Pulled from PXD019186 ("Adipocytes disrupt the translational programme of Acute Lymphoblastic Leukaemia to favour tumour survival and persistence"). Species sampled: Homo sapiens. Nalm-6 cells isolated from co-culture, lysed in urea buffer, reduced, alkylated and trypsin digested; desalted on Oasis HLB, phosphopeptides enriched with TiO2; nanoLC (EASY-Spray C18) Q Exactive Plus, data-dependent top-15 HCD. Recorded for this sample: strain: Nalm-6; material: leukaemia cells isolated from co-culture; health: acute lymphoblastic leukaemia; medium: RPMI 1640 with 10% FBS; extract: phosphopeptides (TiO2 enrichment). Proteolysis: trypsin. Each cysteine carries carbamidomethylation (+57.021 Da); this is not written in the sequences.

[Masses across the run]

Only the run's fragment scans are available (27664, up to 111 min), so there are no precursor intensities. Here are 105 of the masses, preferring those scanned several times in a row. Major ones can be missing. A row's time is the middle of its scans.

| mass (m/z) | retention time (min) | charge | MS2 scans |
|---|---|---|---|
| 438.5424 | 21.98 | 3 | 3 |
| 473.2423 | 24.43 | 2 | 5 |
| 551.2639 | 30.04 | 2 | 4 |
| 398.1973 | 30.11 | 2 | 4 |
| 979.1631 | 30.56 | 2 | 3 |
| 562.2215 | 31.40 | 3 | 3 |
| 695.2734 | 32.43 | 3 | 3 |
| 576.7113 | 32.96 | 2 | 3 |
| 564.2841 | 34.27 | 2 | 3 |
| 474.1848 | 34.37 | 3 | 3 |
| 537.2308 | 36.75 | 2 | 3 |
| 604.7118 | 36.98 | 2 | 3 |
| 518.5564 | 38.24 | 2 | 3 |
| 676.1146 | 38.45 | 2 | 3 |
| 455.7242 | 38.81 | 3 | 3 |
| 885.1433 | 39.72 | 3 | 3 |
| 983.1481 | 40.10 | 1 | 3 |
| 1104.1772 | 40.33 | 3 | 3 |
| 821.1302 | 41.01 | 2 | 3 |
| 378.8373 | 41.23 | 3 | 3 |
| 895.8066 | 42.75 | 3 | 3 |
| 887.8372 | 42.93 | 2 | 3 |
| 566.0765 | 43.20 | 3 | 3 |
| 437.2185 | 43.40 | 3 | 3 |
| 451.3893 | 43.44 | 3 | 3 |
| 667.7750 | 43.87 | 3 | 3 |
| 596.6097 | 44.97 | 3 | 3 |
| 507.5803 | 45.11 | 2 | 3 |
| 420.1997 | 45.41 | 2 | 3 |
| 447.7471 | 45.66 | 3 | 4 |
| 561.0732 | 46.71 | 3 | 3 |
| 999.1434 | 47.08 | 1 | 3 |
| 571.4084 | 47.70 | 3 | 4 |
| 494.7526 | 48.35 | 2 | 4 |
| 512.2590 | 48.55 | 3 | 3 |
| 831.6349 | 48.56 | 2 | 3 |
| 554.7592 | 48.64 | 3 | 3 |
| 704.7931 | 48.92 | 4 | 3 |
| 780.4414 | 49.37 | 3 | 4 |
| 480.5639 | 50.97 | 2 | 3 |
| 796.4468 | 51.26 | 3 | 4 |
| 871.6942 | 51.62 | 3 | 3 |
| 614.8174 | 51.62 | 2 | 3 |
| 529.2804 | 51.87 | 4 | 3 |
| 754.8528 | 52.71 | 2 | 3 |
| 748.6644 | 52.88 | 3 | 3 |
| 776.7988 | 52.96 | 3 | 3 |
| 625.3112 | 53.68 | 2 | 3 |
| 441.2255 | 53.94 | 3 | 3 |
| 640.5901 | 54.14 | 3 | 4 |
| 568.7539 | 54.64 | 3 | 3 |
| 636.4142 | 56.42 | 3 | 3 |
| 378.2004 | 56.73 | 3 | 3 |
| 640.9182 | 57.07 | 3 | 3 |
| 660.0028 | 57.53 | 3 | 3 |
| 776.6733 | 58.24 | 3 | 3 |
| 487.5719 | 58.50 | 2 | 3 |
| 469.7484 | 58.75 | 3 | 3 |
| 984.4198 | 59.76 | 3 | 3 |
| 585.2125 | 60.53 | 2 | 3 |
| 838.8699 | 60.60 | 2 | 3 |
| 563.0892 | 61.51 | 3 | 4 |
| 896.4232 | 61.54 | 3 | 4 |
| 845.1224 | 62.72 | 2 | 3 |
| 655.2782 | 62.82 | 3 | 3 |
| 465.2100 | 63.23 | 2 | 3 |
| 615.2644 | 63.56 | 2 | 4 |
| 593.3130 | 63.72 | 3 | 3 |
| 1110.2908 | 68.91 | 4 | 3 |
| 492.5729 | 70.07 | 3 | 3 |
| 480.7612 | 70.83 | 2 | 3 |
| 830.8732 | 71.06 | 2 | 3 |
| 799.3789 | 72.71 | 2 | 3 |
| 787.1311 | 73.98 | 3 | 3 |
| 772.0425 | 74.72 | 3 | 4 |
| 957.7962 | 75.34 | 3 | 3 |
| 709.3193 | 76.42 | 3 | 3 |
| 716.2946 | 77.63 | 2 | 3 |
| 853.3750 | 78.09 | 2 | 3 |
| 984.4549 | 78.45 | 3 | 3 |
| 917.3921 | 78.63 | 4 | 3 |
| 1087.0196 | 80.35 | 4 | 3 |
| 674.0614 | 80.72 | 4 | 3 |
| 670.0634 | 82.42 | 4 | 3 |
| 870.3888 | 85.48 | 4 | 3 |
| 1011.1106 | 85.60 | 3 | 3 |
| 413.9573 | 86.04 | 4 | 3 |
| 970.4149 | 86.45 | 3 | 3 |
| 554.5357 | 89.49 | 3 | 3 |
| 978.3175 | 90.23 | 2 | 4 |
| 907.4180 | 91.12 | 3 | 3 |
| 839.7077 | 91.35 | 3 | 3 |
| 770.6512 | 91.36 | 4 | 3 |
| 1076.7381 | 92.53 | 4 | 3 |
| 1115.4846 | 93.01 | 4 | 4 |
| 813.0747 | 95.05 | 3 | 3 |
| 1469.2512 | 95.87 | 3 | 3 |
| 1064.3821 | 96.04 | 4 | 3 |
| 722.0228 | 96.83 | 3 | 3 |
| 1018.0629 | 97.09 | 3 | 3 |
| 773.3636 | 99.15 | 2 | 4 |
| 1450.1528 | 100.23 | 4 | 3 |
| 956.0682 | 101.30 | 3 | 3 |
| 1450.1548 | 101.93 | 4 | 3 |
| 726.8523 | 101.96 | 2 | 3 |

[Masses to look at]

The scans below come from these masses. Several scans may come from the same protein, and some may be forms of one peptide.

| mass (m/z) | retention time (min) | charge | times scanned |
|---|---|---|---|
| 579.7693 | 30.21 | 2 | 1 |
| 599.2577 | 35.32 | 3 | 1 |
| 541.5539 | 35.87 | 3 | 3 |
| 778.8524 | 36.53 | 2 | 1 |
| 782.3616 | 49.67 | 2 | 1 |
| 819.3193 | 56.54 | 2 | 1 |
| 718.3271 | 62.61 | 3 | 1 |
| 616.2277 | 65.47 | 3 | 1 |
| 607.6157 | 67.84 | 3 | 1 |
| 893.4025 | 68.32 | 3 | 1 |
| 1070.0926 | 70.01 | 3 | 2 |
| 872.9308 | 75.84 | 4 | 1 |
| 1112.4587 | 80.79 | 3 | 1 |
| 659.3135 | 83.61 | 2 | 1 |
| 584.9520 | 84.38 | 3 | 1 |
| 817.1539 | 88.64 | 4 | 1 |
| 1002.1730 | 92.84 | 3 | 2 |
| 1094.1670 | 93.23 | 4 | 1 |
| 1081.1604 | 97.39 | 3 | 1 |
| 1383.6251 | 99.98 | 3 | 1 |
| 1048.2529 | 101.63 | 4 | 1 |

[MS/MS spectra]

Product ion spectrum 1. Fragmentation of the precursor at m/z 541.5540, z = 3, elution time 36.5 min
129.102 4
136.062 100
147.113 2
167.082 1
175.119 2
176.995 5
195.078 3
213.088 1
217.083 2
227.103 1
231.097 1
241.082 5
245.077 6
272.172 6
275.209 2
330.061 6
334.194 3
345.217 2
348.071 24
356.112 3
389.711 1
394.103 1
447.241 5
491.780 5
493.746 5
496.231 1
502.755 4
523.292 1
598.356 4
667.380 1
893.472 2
Assignment: EEDEEPES(ph)PPEKK
Estimated confidence: 90%
Alternative assignments: nothing close
From: Nuclear ubiquitous casein and cyclin-dependent kinase substrate 1 (NUCKS1, Q9H1E3)
Identified fragments:
129.102 4 y1-H2O
136.062 100 ?
147.113 2 y1
167.082 1 ?
175.119 2 ?
176.995 5 ?
195.078 3 ?
213.088 1 ?
217.083 2 ?
227.103 1 ?
231.097 1 a2
241.082 5 b2-H2O
245.077 6 ?
272.172 6 ?
275.209 2 y2
330.061 6 ?
334.194 3 y6-H3PO4^2
345.217 2 ?
348.071 24 ?
356.112 3 b3-H2O
389.711 1 ?
394.103 1 ?
447.241 5 y8-H3PO4^2
491.780 5 ?
493.746 5 ?
496.231 1 y8^2
502.755 4 ?
523.292 1 ?
598.356 4 y5
667.380 1 y6-H3PO4
893.472 2 y8-H3PO4

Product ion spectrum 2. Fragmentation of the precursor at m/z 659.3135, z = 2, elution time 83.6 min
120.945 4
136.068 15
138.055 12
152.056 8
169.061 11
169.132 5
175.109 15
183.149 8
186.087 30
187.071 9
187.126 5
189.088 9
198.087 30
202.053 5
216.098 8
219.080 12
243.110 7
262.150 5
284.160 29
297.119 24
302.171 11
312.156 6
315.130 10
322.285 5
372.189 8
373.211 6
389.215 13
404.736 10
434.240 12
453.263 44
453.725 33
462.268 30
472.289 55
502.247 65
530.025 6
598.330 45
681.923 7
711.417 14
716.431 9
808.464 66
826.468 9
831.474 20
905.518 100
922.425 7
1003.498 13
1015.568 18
Assignment: (ac)-GSQPPLGS(ph)PLSR
Estimated confidence: 99%
Alternative assignments: nothing close
From: E3 ubiquitin-protein ligase Topors (TOPORS, Q9NS56)
Identified fragments:
120.945 4 ?
136.068 15 ?
138.055 12 ?
152.056 8 ?
169.061 11 b2-H2O
169.132 5 ?
175.109 15 ?
183.149 8 ?
186.087 30 ?
187.071 9 b2
187.126 5 ?
189.088 9 ?
198.087 30 internal-SQ-H2O
202.053 5 ?
216.098 8 internal-SQ
219.080 12 ?
243.110 7 ?
262.150 5 y2
284.160 29 ?
297.119 24 b3-H2O
302.171 11 ?
312.156 6 ?
315.130 10 b3
322.285 5 ?
372.189 8 ?
373.211 6 ?
389.215 13 ?
404.736 10 y8-H3PO4^2
434.240 12 ?
453.263 44 y9-H3PO4^2
453.725 33 y8^2
462.268 30 ?
472.289 55 y4
502.247 65 y9^2
530.025 6 ?
598.330 45 y6-H3PO4
681.923 7 ?
711.417 14 y7-H3PO4
716.431 9 ?
808.464 66 y8-H3PO4
826.468 9 ?
831.474 20 ?
905.518 100 y9-H3PO4
922.425 7 ?
1003.498 13 y9
1015.568 18 ?

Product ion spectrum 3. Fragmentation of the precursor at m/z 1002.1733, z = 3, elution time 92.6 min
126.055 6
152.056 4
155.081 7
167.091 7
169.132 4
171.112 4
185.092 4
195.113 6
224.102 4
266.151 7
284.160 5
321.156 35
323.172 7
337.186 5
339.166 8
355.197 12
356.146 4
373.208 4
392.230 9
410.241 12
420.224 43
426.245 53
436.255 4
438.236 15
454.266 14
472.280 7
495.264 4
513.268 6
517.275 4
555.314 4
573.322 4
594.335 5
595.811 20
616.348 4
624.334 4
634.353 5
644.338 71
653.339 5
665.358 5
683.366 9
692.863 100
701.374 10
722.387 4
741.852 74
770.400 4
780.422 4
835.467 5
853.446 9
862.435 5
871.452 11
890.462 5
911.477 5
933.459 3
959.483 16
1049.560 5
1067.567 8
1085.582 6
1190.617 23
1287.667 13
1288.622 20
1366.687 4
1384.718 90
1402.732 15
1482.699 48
Assignment: AVTTVTQSTPVPGPSVPPPEELQVS(ph)PGPR
Estimated confidence: 99%
Alternative assignments: nothing close
From: Host cell factor 1 (HCFC1, P51610)
Identified fragments:
126.055 6 ?
152.056 4 ?
155.081 7 internal-PG
167.091 7 ?
169.132 4 ?
171.112 4 b2
185.092 4 internal-PS
195.113 6 internal-PP
224.102 4 ?
266.151 7 internal-PSV-H2O
284.160 5 internal-PSV
321.156 35 ?
323.172 7 ?
337.186 5 ?
339.166 8 internal-PGPS
355.197 12 b4-H2O
356.146 4 internal-PEE
373.208 4 b4
392.230 9 ?
410.241 12 ?
420.224 43 ?
426.245 53 y4
436.255 4 ?
438.236 15 internal-PGPSV
454.266 14 b5-H2O
472.280 7 b5
495.264 4 y5-H3PO4
513.268 6 ?
517.275 4 ?
555.314 4 b6-H2O
573.322 4 b6
594.335 5 y6-H3PO4
595.811 20 y11-H3PO4^2
616.348 4 ?
624.334 4 ?
634.353 5 ?
644.338 71 y12-H3PO4^2
653.339 5 ?
665.358 5 ?
683.366 9 b7-H2O
692.863 100 y13-H3PO4^2
701.374 10 ?
722.387 4 y7-H3PO4
741.852 74 y13^2
770.400 4 b8-H2O
780.422 4 ?
835.467 5 ?
853.446 9 ?
862.435 5 ?
871.452 11 b9-H2O
890.462 5 ?
911.477 5 y18-H3PO4^2
933.459 3 y8
959.483 16 ?
1049.560 5 ?
1067.567 8 b11-H2O
1085.582 6 b11
1190.617 23 y11-H3PO4
1287.667 13 y12-H3PO4
1288.622 20 ?
1366.687 4 ?
1384.718 90 y13-H3PO4
1402.732 15 ?
1482.699 48 y13

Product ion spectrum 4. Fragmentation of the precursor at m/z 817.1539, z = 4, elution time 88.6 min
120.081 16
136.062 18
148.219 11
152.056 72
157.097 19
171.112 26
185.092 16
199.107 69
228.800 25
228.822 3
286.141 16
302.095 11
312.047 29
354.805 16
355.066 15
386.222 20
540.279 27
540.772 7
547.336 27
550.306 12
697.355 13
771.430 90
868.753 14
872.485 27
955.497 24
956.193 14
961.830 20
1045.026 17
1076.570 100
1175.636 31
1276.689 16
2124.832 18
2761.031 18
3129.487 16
Assignment: TPSPSSSRPIS(ph)PGLSYASHTVGFTPPTSLTR
Estimated confidence: 45%
Alternative assignments: TPSPSS(ph)SRPISPGLSYASHTVGFTPPTSLTR 15%; TPSPSSS(ph)RPISPGLSYASHTVGFTPPTSLTR 15%; TPSPS(ph)SSRPISPGLSYASHTVGFTPPTSLTR 10%
Localization is not certain.
From: Coiled-coil domain-containing protein 6 (CCDC6, Q16204)
Identified fragments, taking the likeliest candidate:
120.081 16 imm F
136.062 18 ?
148.219 11 ?
152.056 72 ?
157.097 19 internal-VG
171.112 26 a2
185.092 16 internal-PS
199.107 69 b2
228.800 25 ?
228.822 3 ?
286.141 16 b3
302.095 11 ?
312.047 29 ?
354.805 16 ?
355.066 15 ?
386.222 20 y7^2
540.279 27 b11-H3PO4^2
540.772 7 ?
547.336 27 ?
550.306 12 ?
697.355 13 ?
771.430 90 y7
868.753 14 ?
872.485 27 y8
955.497 24 ?
956.193 14 ?
961.830 20 ?
1045.026 17 y20^2
1076.570 100 y10
1175.636 31 y11
1276.689 16 y12
2124.832 18 ?
2761.031 18 ?
3129.487 16 ?

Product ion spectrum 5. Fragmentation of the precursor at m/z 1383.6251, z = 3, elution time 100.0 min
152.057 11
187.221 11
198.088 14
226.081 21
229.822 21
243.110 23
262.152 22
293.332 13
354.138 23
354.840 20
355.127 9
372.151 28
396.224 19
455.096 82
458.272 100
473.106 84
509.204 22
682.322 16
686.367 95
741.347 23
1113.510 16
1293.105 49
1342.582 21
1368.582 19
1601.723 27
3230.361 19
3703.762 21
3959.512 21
Assignment: QNEPGLQTEDVQKPPLQMDNSVFLDDDS(ph)NQPMPVSR
Estimated confidence: 60%
Alternative assignments: nothing close
From: UPF0688 protein C1orf174 (C1orf174, Q8IYL3), if the peptide is right
Identified fragments:
152.057 11 ?
187.221 11 ?
198.088 14 ?
226.081 21 b2-NH3
229.822 21 ?
243.110 23 b2
262.152 22 y2
293.332 13 ?
354.138 23 b3-H2O
354.840 20 ?
355.127 9 b3-NH3
372.151 28 b3
396.224 19 internal-PGLQ
455.096 82 ?
458.272 100 y4
473.106 84 ?
509.204 22 b5-NH3
682.322 16 internal-PPLQMD
686.367 95 y6
741.347 23 ?
1113.510 16 ?
1293.105 49 ?
1342.582 21 y12-H3PO4
1368.582 19 ?
1601.723 27 ?
3230.361 19 ?
3703.762 21 ?
3959.512 21 ?

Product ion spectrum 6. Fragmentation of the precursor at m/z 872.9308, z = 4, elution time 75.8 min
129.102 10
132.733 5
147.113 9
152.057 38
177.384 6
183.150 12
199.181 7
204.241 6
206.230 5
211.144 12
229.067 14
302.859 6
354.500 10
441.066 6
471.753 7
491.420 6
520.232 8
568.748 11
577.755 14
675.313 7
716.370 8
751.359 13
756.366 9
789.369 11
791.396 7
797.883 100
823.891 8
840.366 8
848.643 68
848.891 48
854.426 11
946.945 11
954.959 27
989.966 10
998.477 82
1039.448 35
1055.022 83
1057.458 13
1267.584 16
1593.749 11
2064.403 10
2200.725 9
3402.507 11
Assignment: KLSNSSSSVS(ph)PLILSSNLPVNNKTEHNNNDAK
Estimated confidence: 20%
Alternative assignments: KLS(ph)NSSSSVSPLILSSNLPVNNKTEHNNNDAK 15%; KLSNSSSS(ph)VSPLILSSNLPVNNKTEHNNNDAK 15%; KLSNS(ph)SSSVSPLILSSNLPVNNKTEHNNNDAK 15%
Localization is not certain.
From: Ashwin (C2orf49, Q9BVC5), if the peptide is right
Identified fragments, taking the likeliest candidate:
129.102 10 y1-H2O
132.733 5 ?
147.113 9 y1
152.057 38 ?
177.384 6 ?
183.150 12 internal-PL-CO
199.181 7 ?
204.241 6 ?
206.230 5 ?
211.144 12 internal-PL
229.067 14 ?
302.859 6 ?
354.500 10 ?
441.066 6 ?
471.753 7 ?
491.420 6 ?
520.232 8 b10-H2O^2
568.748 11 b11-H2O^2
577.755 14 b11^2
675.313 7 y6
716.370 8 ?
751.359 13 ?
756.366 9 ?
789.369 11 y14-NH3^2
791.396 7 b8
797.883 100 y14^2
823.891 8 ?
840.366 8 ?
848.643 68 ?
848.891 48 ?
854.426 11 y15^2
946.945 11 ?
954.959 27 y17^2
989.966 10 y18-NH3^2
998.477 82 y18^2
1039.448 35 b10-H2O
1055.022 83 y19^2
1057.458 13 b10
1267.584 16 b12
1593.749 11 ?
2064.403 10 ?
2200.725 9 ?
3402.507 11 ?

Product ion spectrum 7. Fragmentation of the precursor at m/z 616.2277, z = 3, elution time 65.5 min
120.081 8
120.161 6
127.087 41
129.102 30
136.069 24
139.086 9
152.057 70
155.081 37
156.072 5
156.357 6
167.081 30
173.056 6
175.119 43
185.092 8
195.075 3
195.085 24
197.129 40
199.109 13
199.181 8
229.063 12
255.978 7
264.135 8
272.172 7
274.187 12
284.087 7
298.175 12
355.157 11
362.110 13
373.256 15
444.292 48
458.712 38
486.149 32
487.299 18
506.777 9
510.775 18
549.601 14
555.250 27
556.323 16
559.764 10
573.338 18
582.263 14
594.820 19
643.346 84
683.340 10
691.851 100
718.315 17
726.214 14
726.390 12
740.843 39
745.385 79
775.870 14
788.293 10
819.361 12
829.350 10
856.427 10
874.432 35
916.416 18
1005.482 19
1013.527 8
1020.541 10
Assignment: EEAS(ph)DDDMEGDEAVVR
Estimated confidence: 99%
Alternative assignments: nothing close
From: U5 small nuclear ribonucleoprotein 200 kDa helicase (SNRNP200, O75643)
Identified fragments:
120.081 8 ?
120.161 6 ?
127.087 41 ?
129.102 30 ?
136.069 24 ?
139.086 9 ?
152.057 70 ?
155.081 37 ?
156.072 5 ?
156.357 6 ?
167.081 30 ?
173.056 6 ?
175.119 43 y1
185.092 8 ?
195.075 3 ?
195.085 24 ?
197.129 40 ?
199.109 13 ?
199.181 8 ?
229.063 12 ?
255.978 7 ?
264.135 8 ?
272.172 7 ?
274.187 12 y2
284.087 7 ?
298.175 12 ?
355.157 11 ?
362.110 13 ?
373.256 15 y3
444.292 48 y4
458.712 38 ?
486.149 32 ?
487.299 18 ?
506.777 9 ?
510.775 18 ?
549.601 14 ?
555.250 27 ?
556.323 16 ?
559.764 10 ?
573.338 18 y5
582.263 14 ?
594.820 19 ?
643.346 84 ?
683.340 10 ?
691.851 100 ?
718.315 17 ?
726.214 14 ?
726.390 12 ?
740.843 39 ?
745.385 79 y7
775.870 14 ?
788.293 10 ?
819.361 12 ?
829.350 10 ?
856.427 10 y8-H2O
874.432 35 y8
916.416 18 ?
1005.482 19 y9
1013.527 8 ?
1020.541 10 ?

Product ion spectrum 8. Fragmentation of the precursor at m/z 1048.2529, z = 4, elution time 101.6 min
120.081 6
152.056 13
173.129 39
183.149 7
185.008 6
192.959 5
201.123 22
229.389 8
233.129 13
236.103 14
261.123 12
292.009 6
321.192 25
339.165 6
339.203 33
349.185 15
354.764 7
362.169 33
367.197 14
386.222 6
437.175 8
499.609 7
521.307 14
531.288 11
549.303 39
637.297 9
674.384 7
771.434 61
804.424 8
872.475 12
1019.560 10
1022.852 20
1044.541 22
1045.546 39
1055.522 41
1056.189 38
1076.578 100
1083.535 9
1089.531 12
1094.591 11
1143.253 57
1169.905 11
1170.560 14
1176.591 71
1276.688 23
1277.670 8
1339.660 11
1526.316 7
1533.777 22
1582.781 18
Assignment: TVSS(ph)PIPYTPS(ph)PSSSRPISPGLSYASHTVGFTPPTSLTR
Estimated confidence: 25%
Alternative assignments: TVSSPIPYT(ph)PS(ph)PSSSRPISPGLSYASHTVGFTPPTSLTR 5%; TVS(ph)SPIPYTPSPSSSRPIS(ph)PGLSYASHTVGFTPPTSLTR 5%; TVS(ph)SPIPYTPS(ph)PSSSRPISPGLSYASHTVGFTPPTSLTR 5%
Localization is not certain.
From: Coiled-coil domain-containing protein 6 (CCDC6, Q16204), if the peptide is right
Identified fragments, taking the likeliest candidate:
120.081 6 imm F
152.056 13 ?
173.129 39 a2
183.149 7 ?
185.008 6 ?
192.959 5 ?
201.123 22 b2
229.389 8 ?
233.129 13 ?
236.103 14 ?
261.123 12 ?
292.009 6 ?
321.192 25 ?
339.165 6 ?
339.203 33 ?
349.185 15 ?
354.764 7 ?
362.169 33 internal-PYT
367.197 14 ?
386.222 6 y7^2
437.175 8 ?
499.609 7 ?
521.307 14 ?
531.288 11 ?
549.303 39 ?
637.297 9 ?
674.384 7 y6
771.434 61 y7
804.424 8 ?
872.475 12 y8
1019.560 10 y9
1022.852 20 ?
1044.541 22 ?
1045.546 39 ?
1055.522 41 y30^3
1056.189 38 ?
1076.578 100 y10
1083.535 9 ?
1089.531 12 ?
1094.591 11 ?
1143.253 57 ?
1169.905 11 ?
1170.560 14 ?
1176.591 71 ?
1276.688 23 y12
1277.670 8 ?
1339.660 11 ?
1526.316 7 ?
1533.777 22 y30-H3PO4^2
1582.781 18 y30^2

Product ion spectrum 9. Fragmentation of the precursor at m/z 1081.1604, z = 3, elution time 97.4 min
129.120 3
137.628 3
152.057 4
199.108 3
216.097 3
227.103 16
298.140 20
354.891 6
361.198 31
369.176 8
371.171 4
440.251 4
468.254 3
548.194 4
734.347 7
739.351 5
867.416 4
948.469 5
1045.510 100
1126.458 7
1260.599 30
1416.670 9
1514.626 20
Assignment: TPQPGS(ph)PSPNTPCLPEAAVSQPGSAVASDWR
Estimated confidence: 30%
Alternative assignments: TPQPGSPS(ph)PNTPCLPEAAVSQPGSAVASDWR 25%
Localization is not certain.
From: Telomere length regulation protein TEL2 homolog (TELO2, Q9Y4R8), if the peptide is right
Identified fragments, taking the likeliest candidate:
129.120 3 ?
137.628 3 ?
152.057 4 ?
199.108 3 b2
216.097 3 internal-NT
227.103 16 internal-PE
298.140 20 internal-PEA
354.891 6 ?
361.198 31 y2
369.176 8 internal-PEAA
371.171 4 ?
440.251 4 ?
468.254 3 ?
548.194 4 ?
734.347 7 b8-H3PO4
739.351 5 ?
867.416 4 ?
948.469 5 y9
1045.510 100 y10
1126.458 7 b11-H2O
1260.599 30 y12
1416.670 9 b14-H3PO4
1514.626 20 b14

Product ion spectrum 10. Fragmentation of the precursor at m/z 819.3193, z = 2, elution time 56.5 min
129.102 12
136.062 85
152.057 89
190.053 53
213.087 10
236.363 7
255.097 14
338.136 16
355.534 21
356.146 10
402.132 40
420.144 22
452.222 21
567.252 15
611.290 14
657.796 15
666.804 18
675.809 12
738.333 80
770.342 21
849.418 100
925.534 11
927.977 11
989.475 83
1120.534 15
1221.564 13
Assignment: (ac)-M(ox)ETMAS(ph)PGKDNYR
Estimated confidence: 99%
Alternative assignments: nothing close
From: Importin subunit alpha-7 (KPNA6, O60684)
Identified fragments:
129.102 12 ?
136.062 85 ?
152.057 89 ?
190.053 53 b1
213.087 10 ?
236.363 7 ?
255.097 14 b2-CH4SO
338.136 16 ?
355.534 21 ?
356.146 10 b3-CH4SO
402.132 40 b3-H2O
420.144 22 b3
452.222 21 y3
567.252 15 y4
611.290 14 y11-H3PO4^2
657.796 15 ?
666.804 18 ?
675.809 12 y12-H3PO4^2
738.333 80 ?
770.342 21 ?
849.418 100 y7
925.534 11 ?
927.977 11 ?
989.475 83 y9-H3PO4
1120.534 15 y10-H3PO4
1221.564 13 y11-H3PO4

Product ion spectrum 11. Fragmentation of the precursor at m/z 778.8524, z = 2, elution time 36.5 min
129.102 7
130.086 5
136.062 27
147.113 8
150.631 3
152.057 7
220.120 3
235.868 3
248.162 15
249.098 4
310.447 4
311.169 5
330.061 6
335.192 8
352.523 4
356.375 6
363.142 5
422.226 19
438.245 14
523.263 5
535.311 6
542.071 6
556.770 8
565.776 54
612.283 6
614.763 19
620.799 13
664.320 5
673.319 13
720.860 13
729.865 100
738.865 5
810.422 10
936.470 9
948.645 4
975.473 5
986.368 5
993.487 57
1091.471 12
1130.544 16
Assignment: EEGPWKS(ph)QLSSTK
Estimated confidence: 80%
Alternative assignments: nothing close
From: Translation initiation factor IF-2, mitochondrial (MTIF2, P46199), if the peptide is right
Identified fragments:
129.102 7 y1-H2O
130.086 5 y1-NH3
136.062 27 ?
147.113 8 y1
150.631 3 ?
152.057 7 ?
220.120 3 ?
235.868 3 ?
248.162 15 y2
249.098 4 ?
310.447 4 ?
311.169 5 ?
330.061 6 ?
335.192 8 y3
352.523 4 ?
356.375 6 ?
363.142 5 ?
422.226 19 y4
438.245 14 ?
523.263 5 ?
535.311 6 y5
542.071 6 ?
556.770 8 ?
565.776 54 ?
612.283 6 ?
614.763 19 ?
620.799 13 ?
664.320 5 ?
673.319 13 ?
720.860 13 ?
729.865 100 prec-H3PO4^2
738.865 5 ?
810.422 10 ?
936.470 9 ?
948.645 4 ?
975.473 5 ?
986.368 5 ?
993.487 57 ?
1091.471 12 ?
1130.544 16 ?

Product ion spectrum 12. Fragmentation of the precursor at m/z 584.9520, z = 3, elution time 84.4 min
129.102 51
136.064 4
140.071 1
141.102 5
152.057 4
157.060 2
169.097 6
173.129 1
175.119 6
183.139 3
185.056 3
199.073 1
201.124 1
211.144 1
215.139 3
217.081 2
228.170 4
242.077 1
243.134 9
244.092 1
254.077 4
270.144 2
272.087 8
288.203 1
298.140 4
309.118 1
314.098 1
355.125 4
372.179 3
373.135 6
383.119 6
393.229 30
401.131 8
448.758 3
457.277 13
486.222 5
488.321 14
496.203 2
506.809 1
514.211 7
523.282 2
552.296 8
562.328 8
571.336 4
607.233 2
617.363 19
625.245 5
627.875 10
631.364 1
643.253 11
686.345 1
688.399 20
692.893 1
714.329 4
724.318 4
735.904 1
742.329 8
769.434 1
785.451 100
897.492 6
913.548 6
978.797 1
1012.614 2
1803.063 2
Assignment: S(ph)DSELEVKPAESLLR
Estimated confidence: 90%
Alternative assignments: SDS(ph)ELEVKPAESLLR 10%
Localization is not certain.
From: Phosphatidate phosphatase LPIN2 (LPIN2, Q92539)
Identified fragments, taking the likeliest candidate:
129.102 51 ?
136.064 4 ?
140.071 1 ?
141.102 5 internal-PA-CO
152.057 4 ?
157.060 2 ?
169.097 6 internal-PA
173.129 1 internal-SL-CO
175.119 6 y1
183.139 3 ?
185.056 3 b2-H3PO4
199.073 1 internal-SE-H2O
201.124 1 internal-SL
211.144 1 ?
215.139 3 internal-EL-CO
217.081 2 internal-SE
228.170 4 internal-VK
242.077 1 ?
243.134 9 internal-EL
244.092 1 ?
254.077 4 ?
270.144 2 ?
272.087 8 b3-H3PO4
288.203 1 y2
298.140 4 internal-PAE
309.118 1 ?
314.098 1 ?
355.125 4 ?
372.179 3 internal-ELE
373.135 6 ?
383.119 6 ?
393.229 30 y7^2
401.131 8 b4-H3PO4
448.758 3 y8-NH3^2
457.277 13 y8^2
486.222 5 ?
488.321 14 y4
496.203 2 ?
506.809 1 y9^2
514.211 7 b5-H3PO4
523.282 2 ?
552.296 8 prec-H3PO4^3
562.328 8 y10-H2O^2
571.336 4 y10^2
607.233 2 ?
617.363 19 y5
625.245 5 ?
627.875 10 y11^2
631.364 1 ?
643.253 11 b6-H3PO4
686.345 1 ?
688.399 20 y6
692.893 1 ?
714.329 4 ?
724.318 4 b13-H2O^2
735.904 1 y13^2
742.329 8 b7-H3PO4
769.434 1 ?
785.451 100 y7
897.492 6 ?
913.548 6 y8
978.797 1 ?
1012.614 2 y9
1803.063 2 ?

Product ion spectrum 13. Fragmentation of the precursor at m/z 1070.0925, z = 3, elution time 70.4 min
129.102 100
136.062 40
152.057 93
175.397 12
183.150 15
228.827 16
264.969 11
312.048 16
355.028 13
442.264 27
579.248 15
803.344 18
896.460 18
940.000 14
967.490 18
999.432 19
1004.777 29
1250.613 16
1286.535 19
Assignment: KVVDYSQFQES(ph)DDADEDYGRDS(ph)GPPTK
Estimated confidence: 35%
Alternative assignments: KVVDYS(ph)QFQESDDADEDYGRDS(ph)GPPTK 5%; KVVDYSQFQES(ph)DDADEDY(ph)GRDSGPPTK 5%
Localization is not certain.
From: Nuclear ubiquitous casein and cyclin-dependent kinase substrate 1 (NUCKS1, Q9H1E3), if the peptide is right
Identified fragments, taking the likeliest candidate:
129.102 100 y1-H2O
136.062 40 ?
152.057 93 ?
175.397 12 ?
183.150 15 ?
228.827 16 ?
264.969 11 ?
312.048 16 ?
355.028 13 ?
442.264 27 b4
579.248 15 y10^2
803.344 18 ?
896.460 18 y9-H3PO4
940.000 14 ?
967.490 18 b8
999.432 19 ?
1004.777 29 ?
1250.613 16 ?
1286.535 19 ?

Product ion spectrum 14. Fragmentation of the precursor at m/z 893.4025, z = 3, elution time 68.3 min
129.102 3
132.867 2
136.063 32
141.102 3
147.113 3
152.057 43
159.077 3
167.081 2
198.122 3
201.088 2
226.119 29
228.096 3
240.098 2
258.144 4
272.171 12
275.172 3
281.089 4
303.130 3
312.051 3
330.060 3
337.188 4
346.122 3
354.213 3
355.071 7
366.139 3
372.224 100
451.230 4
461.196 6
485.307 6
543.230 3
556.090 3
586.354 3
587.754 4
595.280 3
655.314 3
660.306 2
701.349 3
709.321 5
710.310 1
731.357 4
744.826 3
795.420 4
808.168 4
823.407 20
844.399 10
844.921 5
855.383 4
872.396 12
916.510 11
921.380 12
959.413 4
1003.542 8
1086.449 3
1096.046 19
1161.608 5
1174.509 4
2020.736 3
Assignment: LS(ph)PGNSGNYSSGASSASASGSSVTIPQK
Estimated confidence: 98%
Alternative assignments: nothing close
From: AF4/FMR2 family member 4 (AFF4, Q9UHB7)
Identified fragments:
129.102 3 y1-H2O
132.867 2 ?
136.063 32 ?
141.102 3 ?
147.113 3 y1
152.057 43 ?
159.077 3 ?
167.081 2 ?
198.122 3 ?
201.088 2 ?
226.119 29 ?
228.096 3 ?
240.098 2 ?
258.144 4 y2-NH3
272.171 12 ?
275.172 3 y2
281.089 4 b2
303.130 3 internal-SSGA
312.051 3 ?
330.060 3 ?
337.188 4 b4-H3PO4
346.122 3 ?
354.213 3 y3-H2O
355.071 7 ?
366.139 3 ?
372.224 100 y3
451.230 4 b5-H3PO4
461.196 6 ?
485.307 6 y4
543.230 3 ?
556.090 3 ?
586.354 3 y5
587.754 4 ?
595.280 3 b7-H3PO4
655.314 3 ?
660.306 2 ?
701.349 3 ?
709.321 5 b8-H3PO4
710.310 1 ?
731.357 4 ?
744.826 3 ?
795.420 4 ?
808.168 4 ?
823.407 20 ?
844.399 10 ?
844.921 5 ?
855.383 4 ?
872.396 12 b9-H3PO4
916.510 11 y9
921.380 12 ?
959.413 4 b10-H3PO4
1003.542 8 y10
1086.449 3 ?
1096.046 19 ?
1161.608 5 y12
1174.509 4 b13-H3PO4
2020.736 3 ?

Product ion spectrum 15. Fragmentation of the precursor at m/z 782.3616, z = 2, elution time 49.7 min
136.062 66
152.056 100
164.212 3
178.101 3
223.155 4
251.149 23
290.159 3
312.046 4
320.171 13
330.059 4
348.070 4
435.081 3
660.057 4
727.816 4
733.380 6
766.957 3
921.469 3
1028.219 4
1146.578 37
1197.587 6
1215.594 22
Assignment: LHS(ph)PGATSTAELGSR
Estimated confidence: 90%
Alternative assignments: nothing close
From: Centrosome-associated protein CEP250 (CEP250, Q9BV73)
Identified fragments:
136.062 66 ?
152.056 100 ?
164.212 3 ?
178.101 3 ?
223.155 4 a2
251.149 23 b2
290.159 3 ?
312.046 4 ?
320.171 13 b3-H3PO4
330.059 4 ?
348.070 4 ?
435.081 3 ?
660.057 4 ?
727.816 4 ?
733.380 6 y7
766.957 3 ?
921.469 3 y9
1028.219 4 ?
1146.578 37 y12
1197.587 6 ?
1215.594 22 y13-H3PO4

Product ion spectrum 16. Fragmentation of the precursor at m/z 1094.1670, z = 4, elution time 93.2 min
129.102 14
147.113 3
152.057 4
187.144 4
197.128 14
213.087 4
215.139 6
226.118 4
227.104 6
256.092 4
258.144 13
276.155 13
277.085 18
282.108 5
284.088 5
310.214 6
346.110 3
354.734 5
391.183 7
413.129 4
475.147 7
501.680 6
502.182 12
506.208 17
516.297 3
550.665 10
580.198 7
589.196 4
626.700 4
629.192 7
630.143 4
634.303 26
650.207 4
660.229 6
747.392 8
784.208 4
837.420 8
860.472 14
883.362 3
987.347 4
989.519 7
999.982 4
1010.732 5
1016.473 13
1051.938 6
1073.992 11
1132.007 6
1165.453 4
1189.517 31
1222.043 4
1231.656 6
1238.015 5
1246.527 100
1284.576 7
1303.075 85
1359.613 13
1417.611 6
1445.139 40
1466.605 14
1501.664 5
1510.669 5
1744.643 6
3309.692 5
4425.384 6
Assignment: M(ox)ES(ph)EGGADDS(ph)AEEGDLLDDDDNEDRGDDQLELIKDDEK
Estimated confidence: 99%
Alternative assignments: nothing close
From: Heterogeneous nuclear ribonucleoproteins C1/C2 (HNRNPC, P07910)
Identified fragments:
129.102 14 y1-H2O
147.113 3 y1
152.057 4 ?
187.144 4 ?
197.128 14 ?
213.087 4 b2-CH4SO
215.139 6 ?
226.118 4 ?
227.104 6 ?
256.092 4 ?
258.144 13 y2-H2O
276.155 13 y2
277.085 18 b2
282.108 5 ?
284.088 5 ?
310.214 6 ?
346.110 3 b3-H3PO4
354.734 5 ?
391.183 7 y3
413.129 4 ?
475.147 7 b4-H3PO4
501.680 6 ?
502.182 12 ?
506.208 17 y4
516.297 3 ?
550.665 10 ?
580.198 7 ?
589.196 4 b6-H3PO4
626.700 4 ?
629.192 7 ?
630.143 4 b5
634.303 26 y5
650.207 4 ?
660.229 6 b7-H3PO4
747.392 8 y6
784.208 4 ?
837.420 8 y14^2
860.472 14 y7
883.362 3 ?
987.347 4 ?
989.519 7 y8
999.982 4 ?
1010.732 5 ?
1016.473 13 y17^2
1051.938 6 ?
1073.992 11 y18^2
1132.007 6 ?
1165.453 4 ?
1189.517 31 ?
1222.043 4 ?
1231.656 6 ?
1238.015 5 y21-NH3^2
1246.527 100 y21^2
1284.576 7 ?
1303.075 85 y22^2
1359.613 13 y23^2
1417.611 6 ?
1445.139 40 ?
1466.605 14 ?
1501.664 5 y26-NH3^2
1510.669 5 ?
1744.643 6 ?
3309.692 5 ?
4425.384 6 ?

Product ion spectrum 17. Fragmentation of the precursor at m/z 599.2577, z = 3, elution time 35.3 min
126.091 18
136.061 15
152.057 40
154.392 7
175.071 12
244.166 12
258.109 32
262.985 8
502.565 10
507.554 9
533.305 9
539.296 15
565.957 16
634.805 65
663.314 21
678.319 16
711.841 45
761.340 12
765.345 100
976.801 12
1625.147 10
Assignment: SSTPGS(ph)PTHVSSGSNASR
Estimated confidence: 80%
Alternative assignments: SSTPGSPT(ph)HVSSGSNASR 10%
Localization is not certain.
From: HUWE1-associated protein modifying stress responses 1 (HAPSTR1, Q14CZ0)
Identified fragments, taking the likeliest candidate:
126.091 18 ?
136.061 15 ?
152.057 40 ?
154.392 7 ?
175.071 12 b2
244.166 12 ?
258.109 32 b3-H2O
262.985 8 ?
502.565 10 ?
507.554 9 y15^3
533.305 9 ?
539.296 15 ?
565.957 16 ?
634.805 65 y13-H3PO4^2
663.314 21 y14-H3PO4^2
678.319 16 y7
711.841 45 y15-H3PO4^2
761.340 12 ?
765.345 100 y8
976.801 12 ?
1625.147 10 ?

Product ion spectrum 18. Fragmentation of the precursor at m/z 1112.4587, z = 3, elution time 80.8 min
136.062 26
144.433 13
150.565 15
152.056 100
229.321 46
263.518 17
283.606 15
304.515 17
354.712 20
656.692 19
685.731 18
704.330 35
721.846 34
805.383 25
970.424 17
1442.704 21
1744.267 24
Assignment: TEQDPNCSEPDAEGVS(ph)PPPVESQTPMDVDK
Estimated confidence: 40%
Alternative assignments: TEQDPNCS(ph)EPDAEGVSPPPVESQTPMDVDK 10%
Localization is not certain.
From: Homeobox protein PKNOX1 (PKNOX1, P55347), if the peptide is right
Identified fragments, taking the likeliest candidate:
136.062 26 ?
144.433 13 ?
150.565 15 ?
152.056 100 ?
229.321 46 ?
263.518 17 ?
283.606 15 ?
304.515 17 ?
354.712 20 ?
656.692 19 ?
685.731 18 ?
704.330 35 y6
721.846 34 y13^2
805.383 25 y7
970.424 17 ?
1442.704 21 y13
1744.267 24 ?

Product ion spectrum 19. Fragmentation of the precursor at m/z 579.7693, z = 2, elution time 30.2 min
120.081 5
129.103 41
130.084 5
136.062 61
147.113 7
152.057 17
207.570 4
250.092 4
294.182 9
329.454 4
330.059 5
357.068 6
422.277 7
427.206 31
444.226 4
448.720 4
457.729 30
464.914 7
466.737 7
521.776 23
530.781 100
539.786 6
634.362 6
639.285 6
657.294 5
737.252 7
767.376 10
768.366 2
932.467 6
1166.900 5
Assignment: RSNS(ph)PDKFK
Estimated confidence: 80%
Alternative assignments: RS(ph)NSPDKFK 20%
Localization is not certain.
From: Coiled-coil domain-containing protein 6 (CCDC6, Q16204)
Identified fragments, taking the likeliest candidate:
120.081 5 imm F
129.103 41 y1-H2O
130.084 5 ?
136.062 61 ?
147.113 7 y1
152.057 17 ?
207.570 4 ?
250.092 4 ?
294.182 9 y2
329.454 4 ?
330.059 5 ?
357.068 6 ?
422.277 7 y3
427.206 31 b4-H3PO4
444.226 4 ?
448.720 4 ?
457.729 30 b8-H3PO4^2
464.914 7 ?
466.737 7 ?
521.776 23 ?
530.781 100 prec-H3PO4^2
539.786 6 ?
634.362 6 y5
639.285 6 b6-H3PO4
657.294 5 ?
737.252 7 ?
767.376 10 b7-H3PO4
768.366 2 ?
932.467 6 ?
1166.900 5 ?

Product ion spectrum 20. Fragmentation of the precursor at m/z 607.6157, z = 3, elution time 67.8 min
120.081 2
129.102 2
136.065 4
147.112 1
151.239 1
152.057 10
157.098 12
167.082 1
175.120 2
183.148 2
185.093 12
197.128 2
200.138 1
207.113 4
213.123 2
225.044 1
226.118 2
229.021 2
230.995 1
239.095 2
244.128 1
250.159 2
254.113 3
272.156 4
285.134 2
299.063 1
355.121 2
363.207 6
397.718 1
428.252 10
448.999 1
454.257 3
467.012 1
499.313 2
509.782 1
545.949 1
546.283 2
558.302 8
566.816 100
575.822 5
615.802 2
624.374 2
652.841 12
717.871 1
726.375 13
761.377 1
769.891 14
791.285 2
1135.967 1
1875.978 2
Assignment: SPSFGDPQLS(ph)PEARPR
Estimated confidence: 99%
Alternative assignments: nothing close
From: Isoform 2 of Supervillin (SVIL, O95425-2)
Identified fragments:
120.081 2 imm F
129.102 2 ?
136.065 4 ?
147.112 1 ?
151.239 1 ?
152.057 10 ?
157.098 12 a2
167.082 1 b2-H2O
175.120 2 y1
183.148 2 ?
185.093 12 b2
197.128 2 ?
200.138 1 ?
207.113 4 ?
213.123 2 ?
225.044 1 ?
226.118 2 internal-PQ
229.021 2 ?
230.995 1 ?
239.095 2 ?
244.128 1 a3
250.159 2 y4^2
254.113 3 b3-H2O
272.156 4 ?
285.134 2 ?
299.063 1 ?
355.121 2 ?
363.207 6 y6^2
397.718 1 y7-H3PO4^2
428.252 10 ?
448.999 1 ?
454.257 3 y8-H3PO4^2
467.012 1 ?
499.313 2 y4
509.782 1 ?
545.949 1 ?
546.283 2 ?
558.302 8 ?
566.816 100 y10-H3PO4^2
575.822 5 ?
615.802 2 y10^2
624.374 2 ?
652.841 12 y12-H3PO4^2
717.871 1 ?
726.375 13 y13-H3PO4^2
761.377 1 ?
769.891 14 y14-H3PO4^2
791.285 2 ?
1135.967 1 ?
1875.978 2 ?

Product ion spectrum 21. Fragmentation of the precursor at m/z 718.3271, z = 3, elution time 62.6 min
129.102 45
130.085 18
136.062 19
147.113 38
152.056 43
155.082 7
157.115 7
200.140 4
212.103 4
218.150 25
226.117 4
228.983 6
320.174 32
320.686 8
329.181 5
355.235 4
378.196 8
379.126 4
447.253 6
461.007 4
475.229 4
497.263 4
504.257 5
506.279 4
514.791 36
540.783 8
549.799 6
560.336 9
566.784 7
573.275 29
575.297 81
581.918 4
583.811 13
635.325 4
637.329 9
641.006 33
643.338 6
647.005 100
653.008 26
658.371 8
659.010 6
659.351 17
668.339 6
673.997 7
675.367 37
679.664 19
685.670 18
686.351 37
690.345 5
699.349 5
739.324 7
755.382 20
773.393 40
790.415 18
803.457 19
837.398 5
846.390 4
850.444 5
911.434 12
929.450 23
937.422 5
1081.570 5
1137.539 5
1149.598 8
Assignment: RYPSS(ph)ISSS(ph)PQKDLTQAK
Estimated confidence: 65%
Alternative assignments: RYPSSIS(ph)SS(ph)PQKDLTQAK 10%; RYPSS(ph)ISS(ph)SPQKDLTQAK 10%; RYPSSISS(ph)S(ph)PQKDLTQAK 5%
Localization is not certain.
From: Ubiquitin-associated protein 2-like (UBAP2L, Q14157)
Identified fragments, taking the likeliest candidate:
129.102 45 y1-H2O
130.085 18 y1-NH3
136.062 19 ?
147.113 38 y1
152.056 43 ?
155.082 7 ?
157.115 7 ?
200.140 4 y2-H2O
212.103 4 ?
218.150 25 y2
226.117 4 ?
228.983 6 ?
320.174 32 b2
320.686 8 ?
329.181 5 y3-NH3
355.235 4 ?
378.196 8 ?
379.126 4 ?
447.253 6 y4
461.007 4 ?
475.229 4 ?
497.263 4 ?
504.257 5 b4
506.279 4 y9-NH3^2
514.791 36 y9^2
540.783 8 ?
549.799 6 ?
560.336 9 y5
566.784 7 ?
573.275 29 b5-H3PO4
575.297 81 ?
581.918 4 ?
583.811 13 ?
635.325 4 ?
637.329 9 ?
641.006 33 ?
643.338 6 ?
647.005 100 ?
653.008 26 ?
658.371 8 ?
659.010 6 ?
659.351 17 ?
668.339 6 ?
673.997 7 ?
675.367 37 y6
679.664 19 ?
685.670 18 prec-H3PO4^3
686.351 37 ?
690.345 5 ?
699.349 5 ?
739.324 7 ?
755.382 20 ?
773.393 40 b7-H3PO4
790.415 18 ?
803.457 19 y7
837.398 5 ?
846.390 4 ?
850.444 5 ?
911.434 12 ?
929.450 23 ?
937.422 5 ?
1081.570 5 ?
1137.539 5 ?
1149.598 8 ?

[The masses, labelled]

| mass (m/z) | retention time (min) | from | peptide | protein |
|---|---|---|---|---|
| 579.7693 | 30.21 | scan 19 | RSNS(ph)PDKFK (site uncertain) | CCDC6 |
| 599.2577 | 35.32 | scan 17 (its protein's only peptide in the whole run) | SSTPGS(ph)PTHVSSGSNASR (site uncertain) | HAPSTR1 (rests on one peptide) |
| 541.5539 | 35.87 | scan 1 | EEDEEPES(ph)PPEKK | NUCKS1 |
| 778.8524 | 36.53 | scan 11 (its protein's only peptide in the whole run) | EEGPWKS(ph)QLSSTK (uncertain) | MTIF2, if the peptide is right (rests on one peptide) |
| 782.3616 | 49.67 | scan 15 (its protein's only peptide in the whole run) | LHS(ph)PGATSTAELGSR | CEP250 (rests on one peptide) |
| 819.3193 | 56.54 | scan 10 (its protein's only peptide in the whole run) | (ac)-M(ox)ETMAS(ph)PGKDNYR | KPNA6 (rests on one peptide) |
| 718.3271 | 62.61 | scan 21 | RYPSS(ph)ISSS(ph)PQKDLTQAK (site uncertain) | UBAP2L |
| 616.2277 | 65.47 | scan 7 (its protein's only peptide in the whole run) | EEAS(ph)DDDMEGDEAVVR | SNRNP200 (rests on one peptide) |
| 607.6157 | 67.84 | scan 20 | SPSFGDPQLS(ph)PEARPR | SVIL |
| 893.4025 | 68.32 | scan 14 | LS(ph)PGNSGNYSSGASSASASGSSVTIPQK | AFF4 |
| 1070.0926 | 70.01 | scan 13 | KVVDYSQFQES(ph)DDADEDYGRDS(ph)GPPTK (only a guess) | NUCKS1, if the peptide is right |
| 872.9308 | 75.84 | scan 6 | KLSNSSSSVS(ph)PLILSSNLPVNNKTEHNNNDAK (only a guess) | C2orf49, if the peptide is right |
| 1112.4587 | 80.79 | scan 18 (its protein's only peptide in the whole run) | TEQDPNCSEPDAEGVS(ph)PPPVESQTPMDVDK (only a guess) | PKNOX1, if the peptide is right (rests on one peptide) |
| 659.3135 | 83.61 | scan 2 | (ac)-GSQPPLGS(ph)PLSR | TOPORS |
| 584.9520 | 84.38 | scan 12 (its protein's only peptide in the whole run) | S(ph)DSELEVKPAESLLR (site uncertain) | LPIN2 (rests on one peptide) |
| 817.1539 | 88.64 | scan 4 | TPSPSSSRPIS(ph)PGLSYASHTVGFTPPTSLTR (site uncertain) | CCDC6 |
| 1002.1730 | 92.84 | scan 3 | AVTTVTQSTPVPGPSVPPPEELQVS(ph)PGPR | HCFC1 |
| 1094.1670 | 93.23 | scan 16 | M(ox)ES(ph)EGGADDS(ph)AEEGDLLDDDDNEDRGDDQLELIKDDEK | HNRNPC |
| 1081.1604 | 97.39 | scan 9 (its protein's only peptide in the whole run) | TPQPGS(ph)PSPNTPCLPEAAVSQPGSAVASDWR (only a guess) | TELO2, if the peptide is right (rests on one peptide) |
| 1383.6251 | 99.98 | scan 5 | QNEPGLQTEDVQKPPLQMDNSVFLDDDS(ph)NQPMPVSR (uncertain) | C1orf174, if the peptide is right |
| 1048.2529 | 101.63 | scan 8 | TVSS(ph)PIPYTPS(ph)PSSSRPISPGLSYASHTVGFTPPTSLTR (only a guess) | CCDC6, if the peptide is right |

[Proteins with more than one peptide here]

- Scans 4 and 19: 2 peptides of Coiled-coil domain-containing protein 6 (CCDC6, Q16204). These scans cover residues 357-387 and 416-424 of its 474 residues. Scan 8 may belong here too.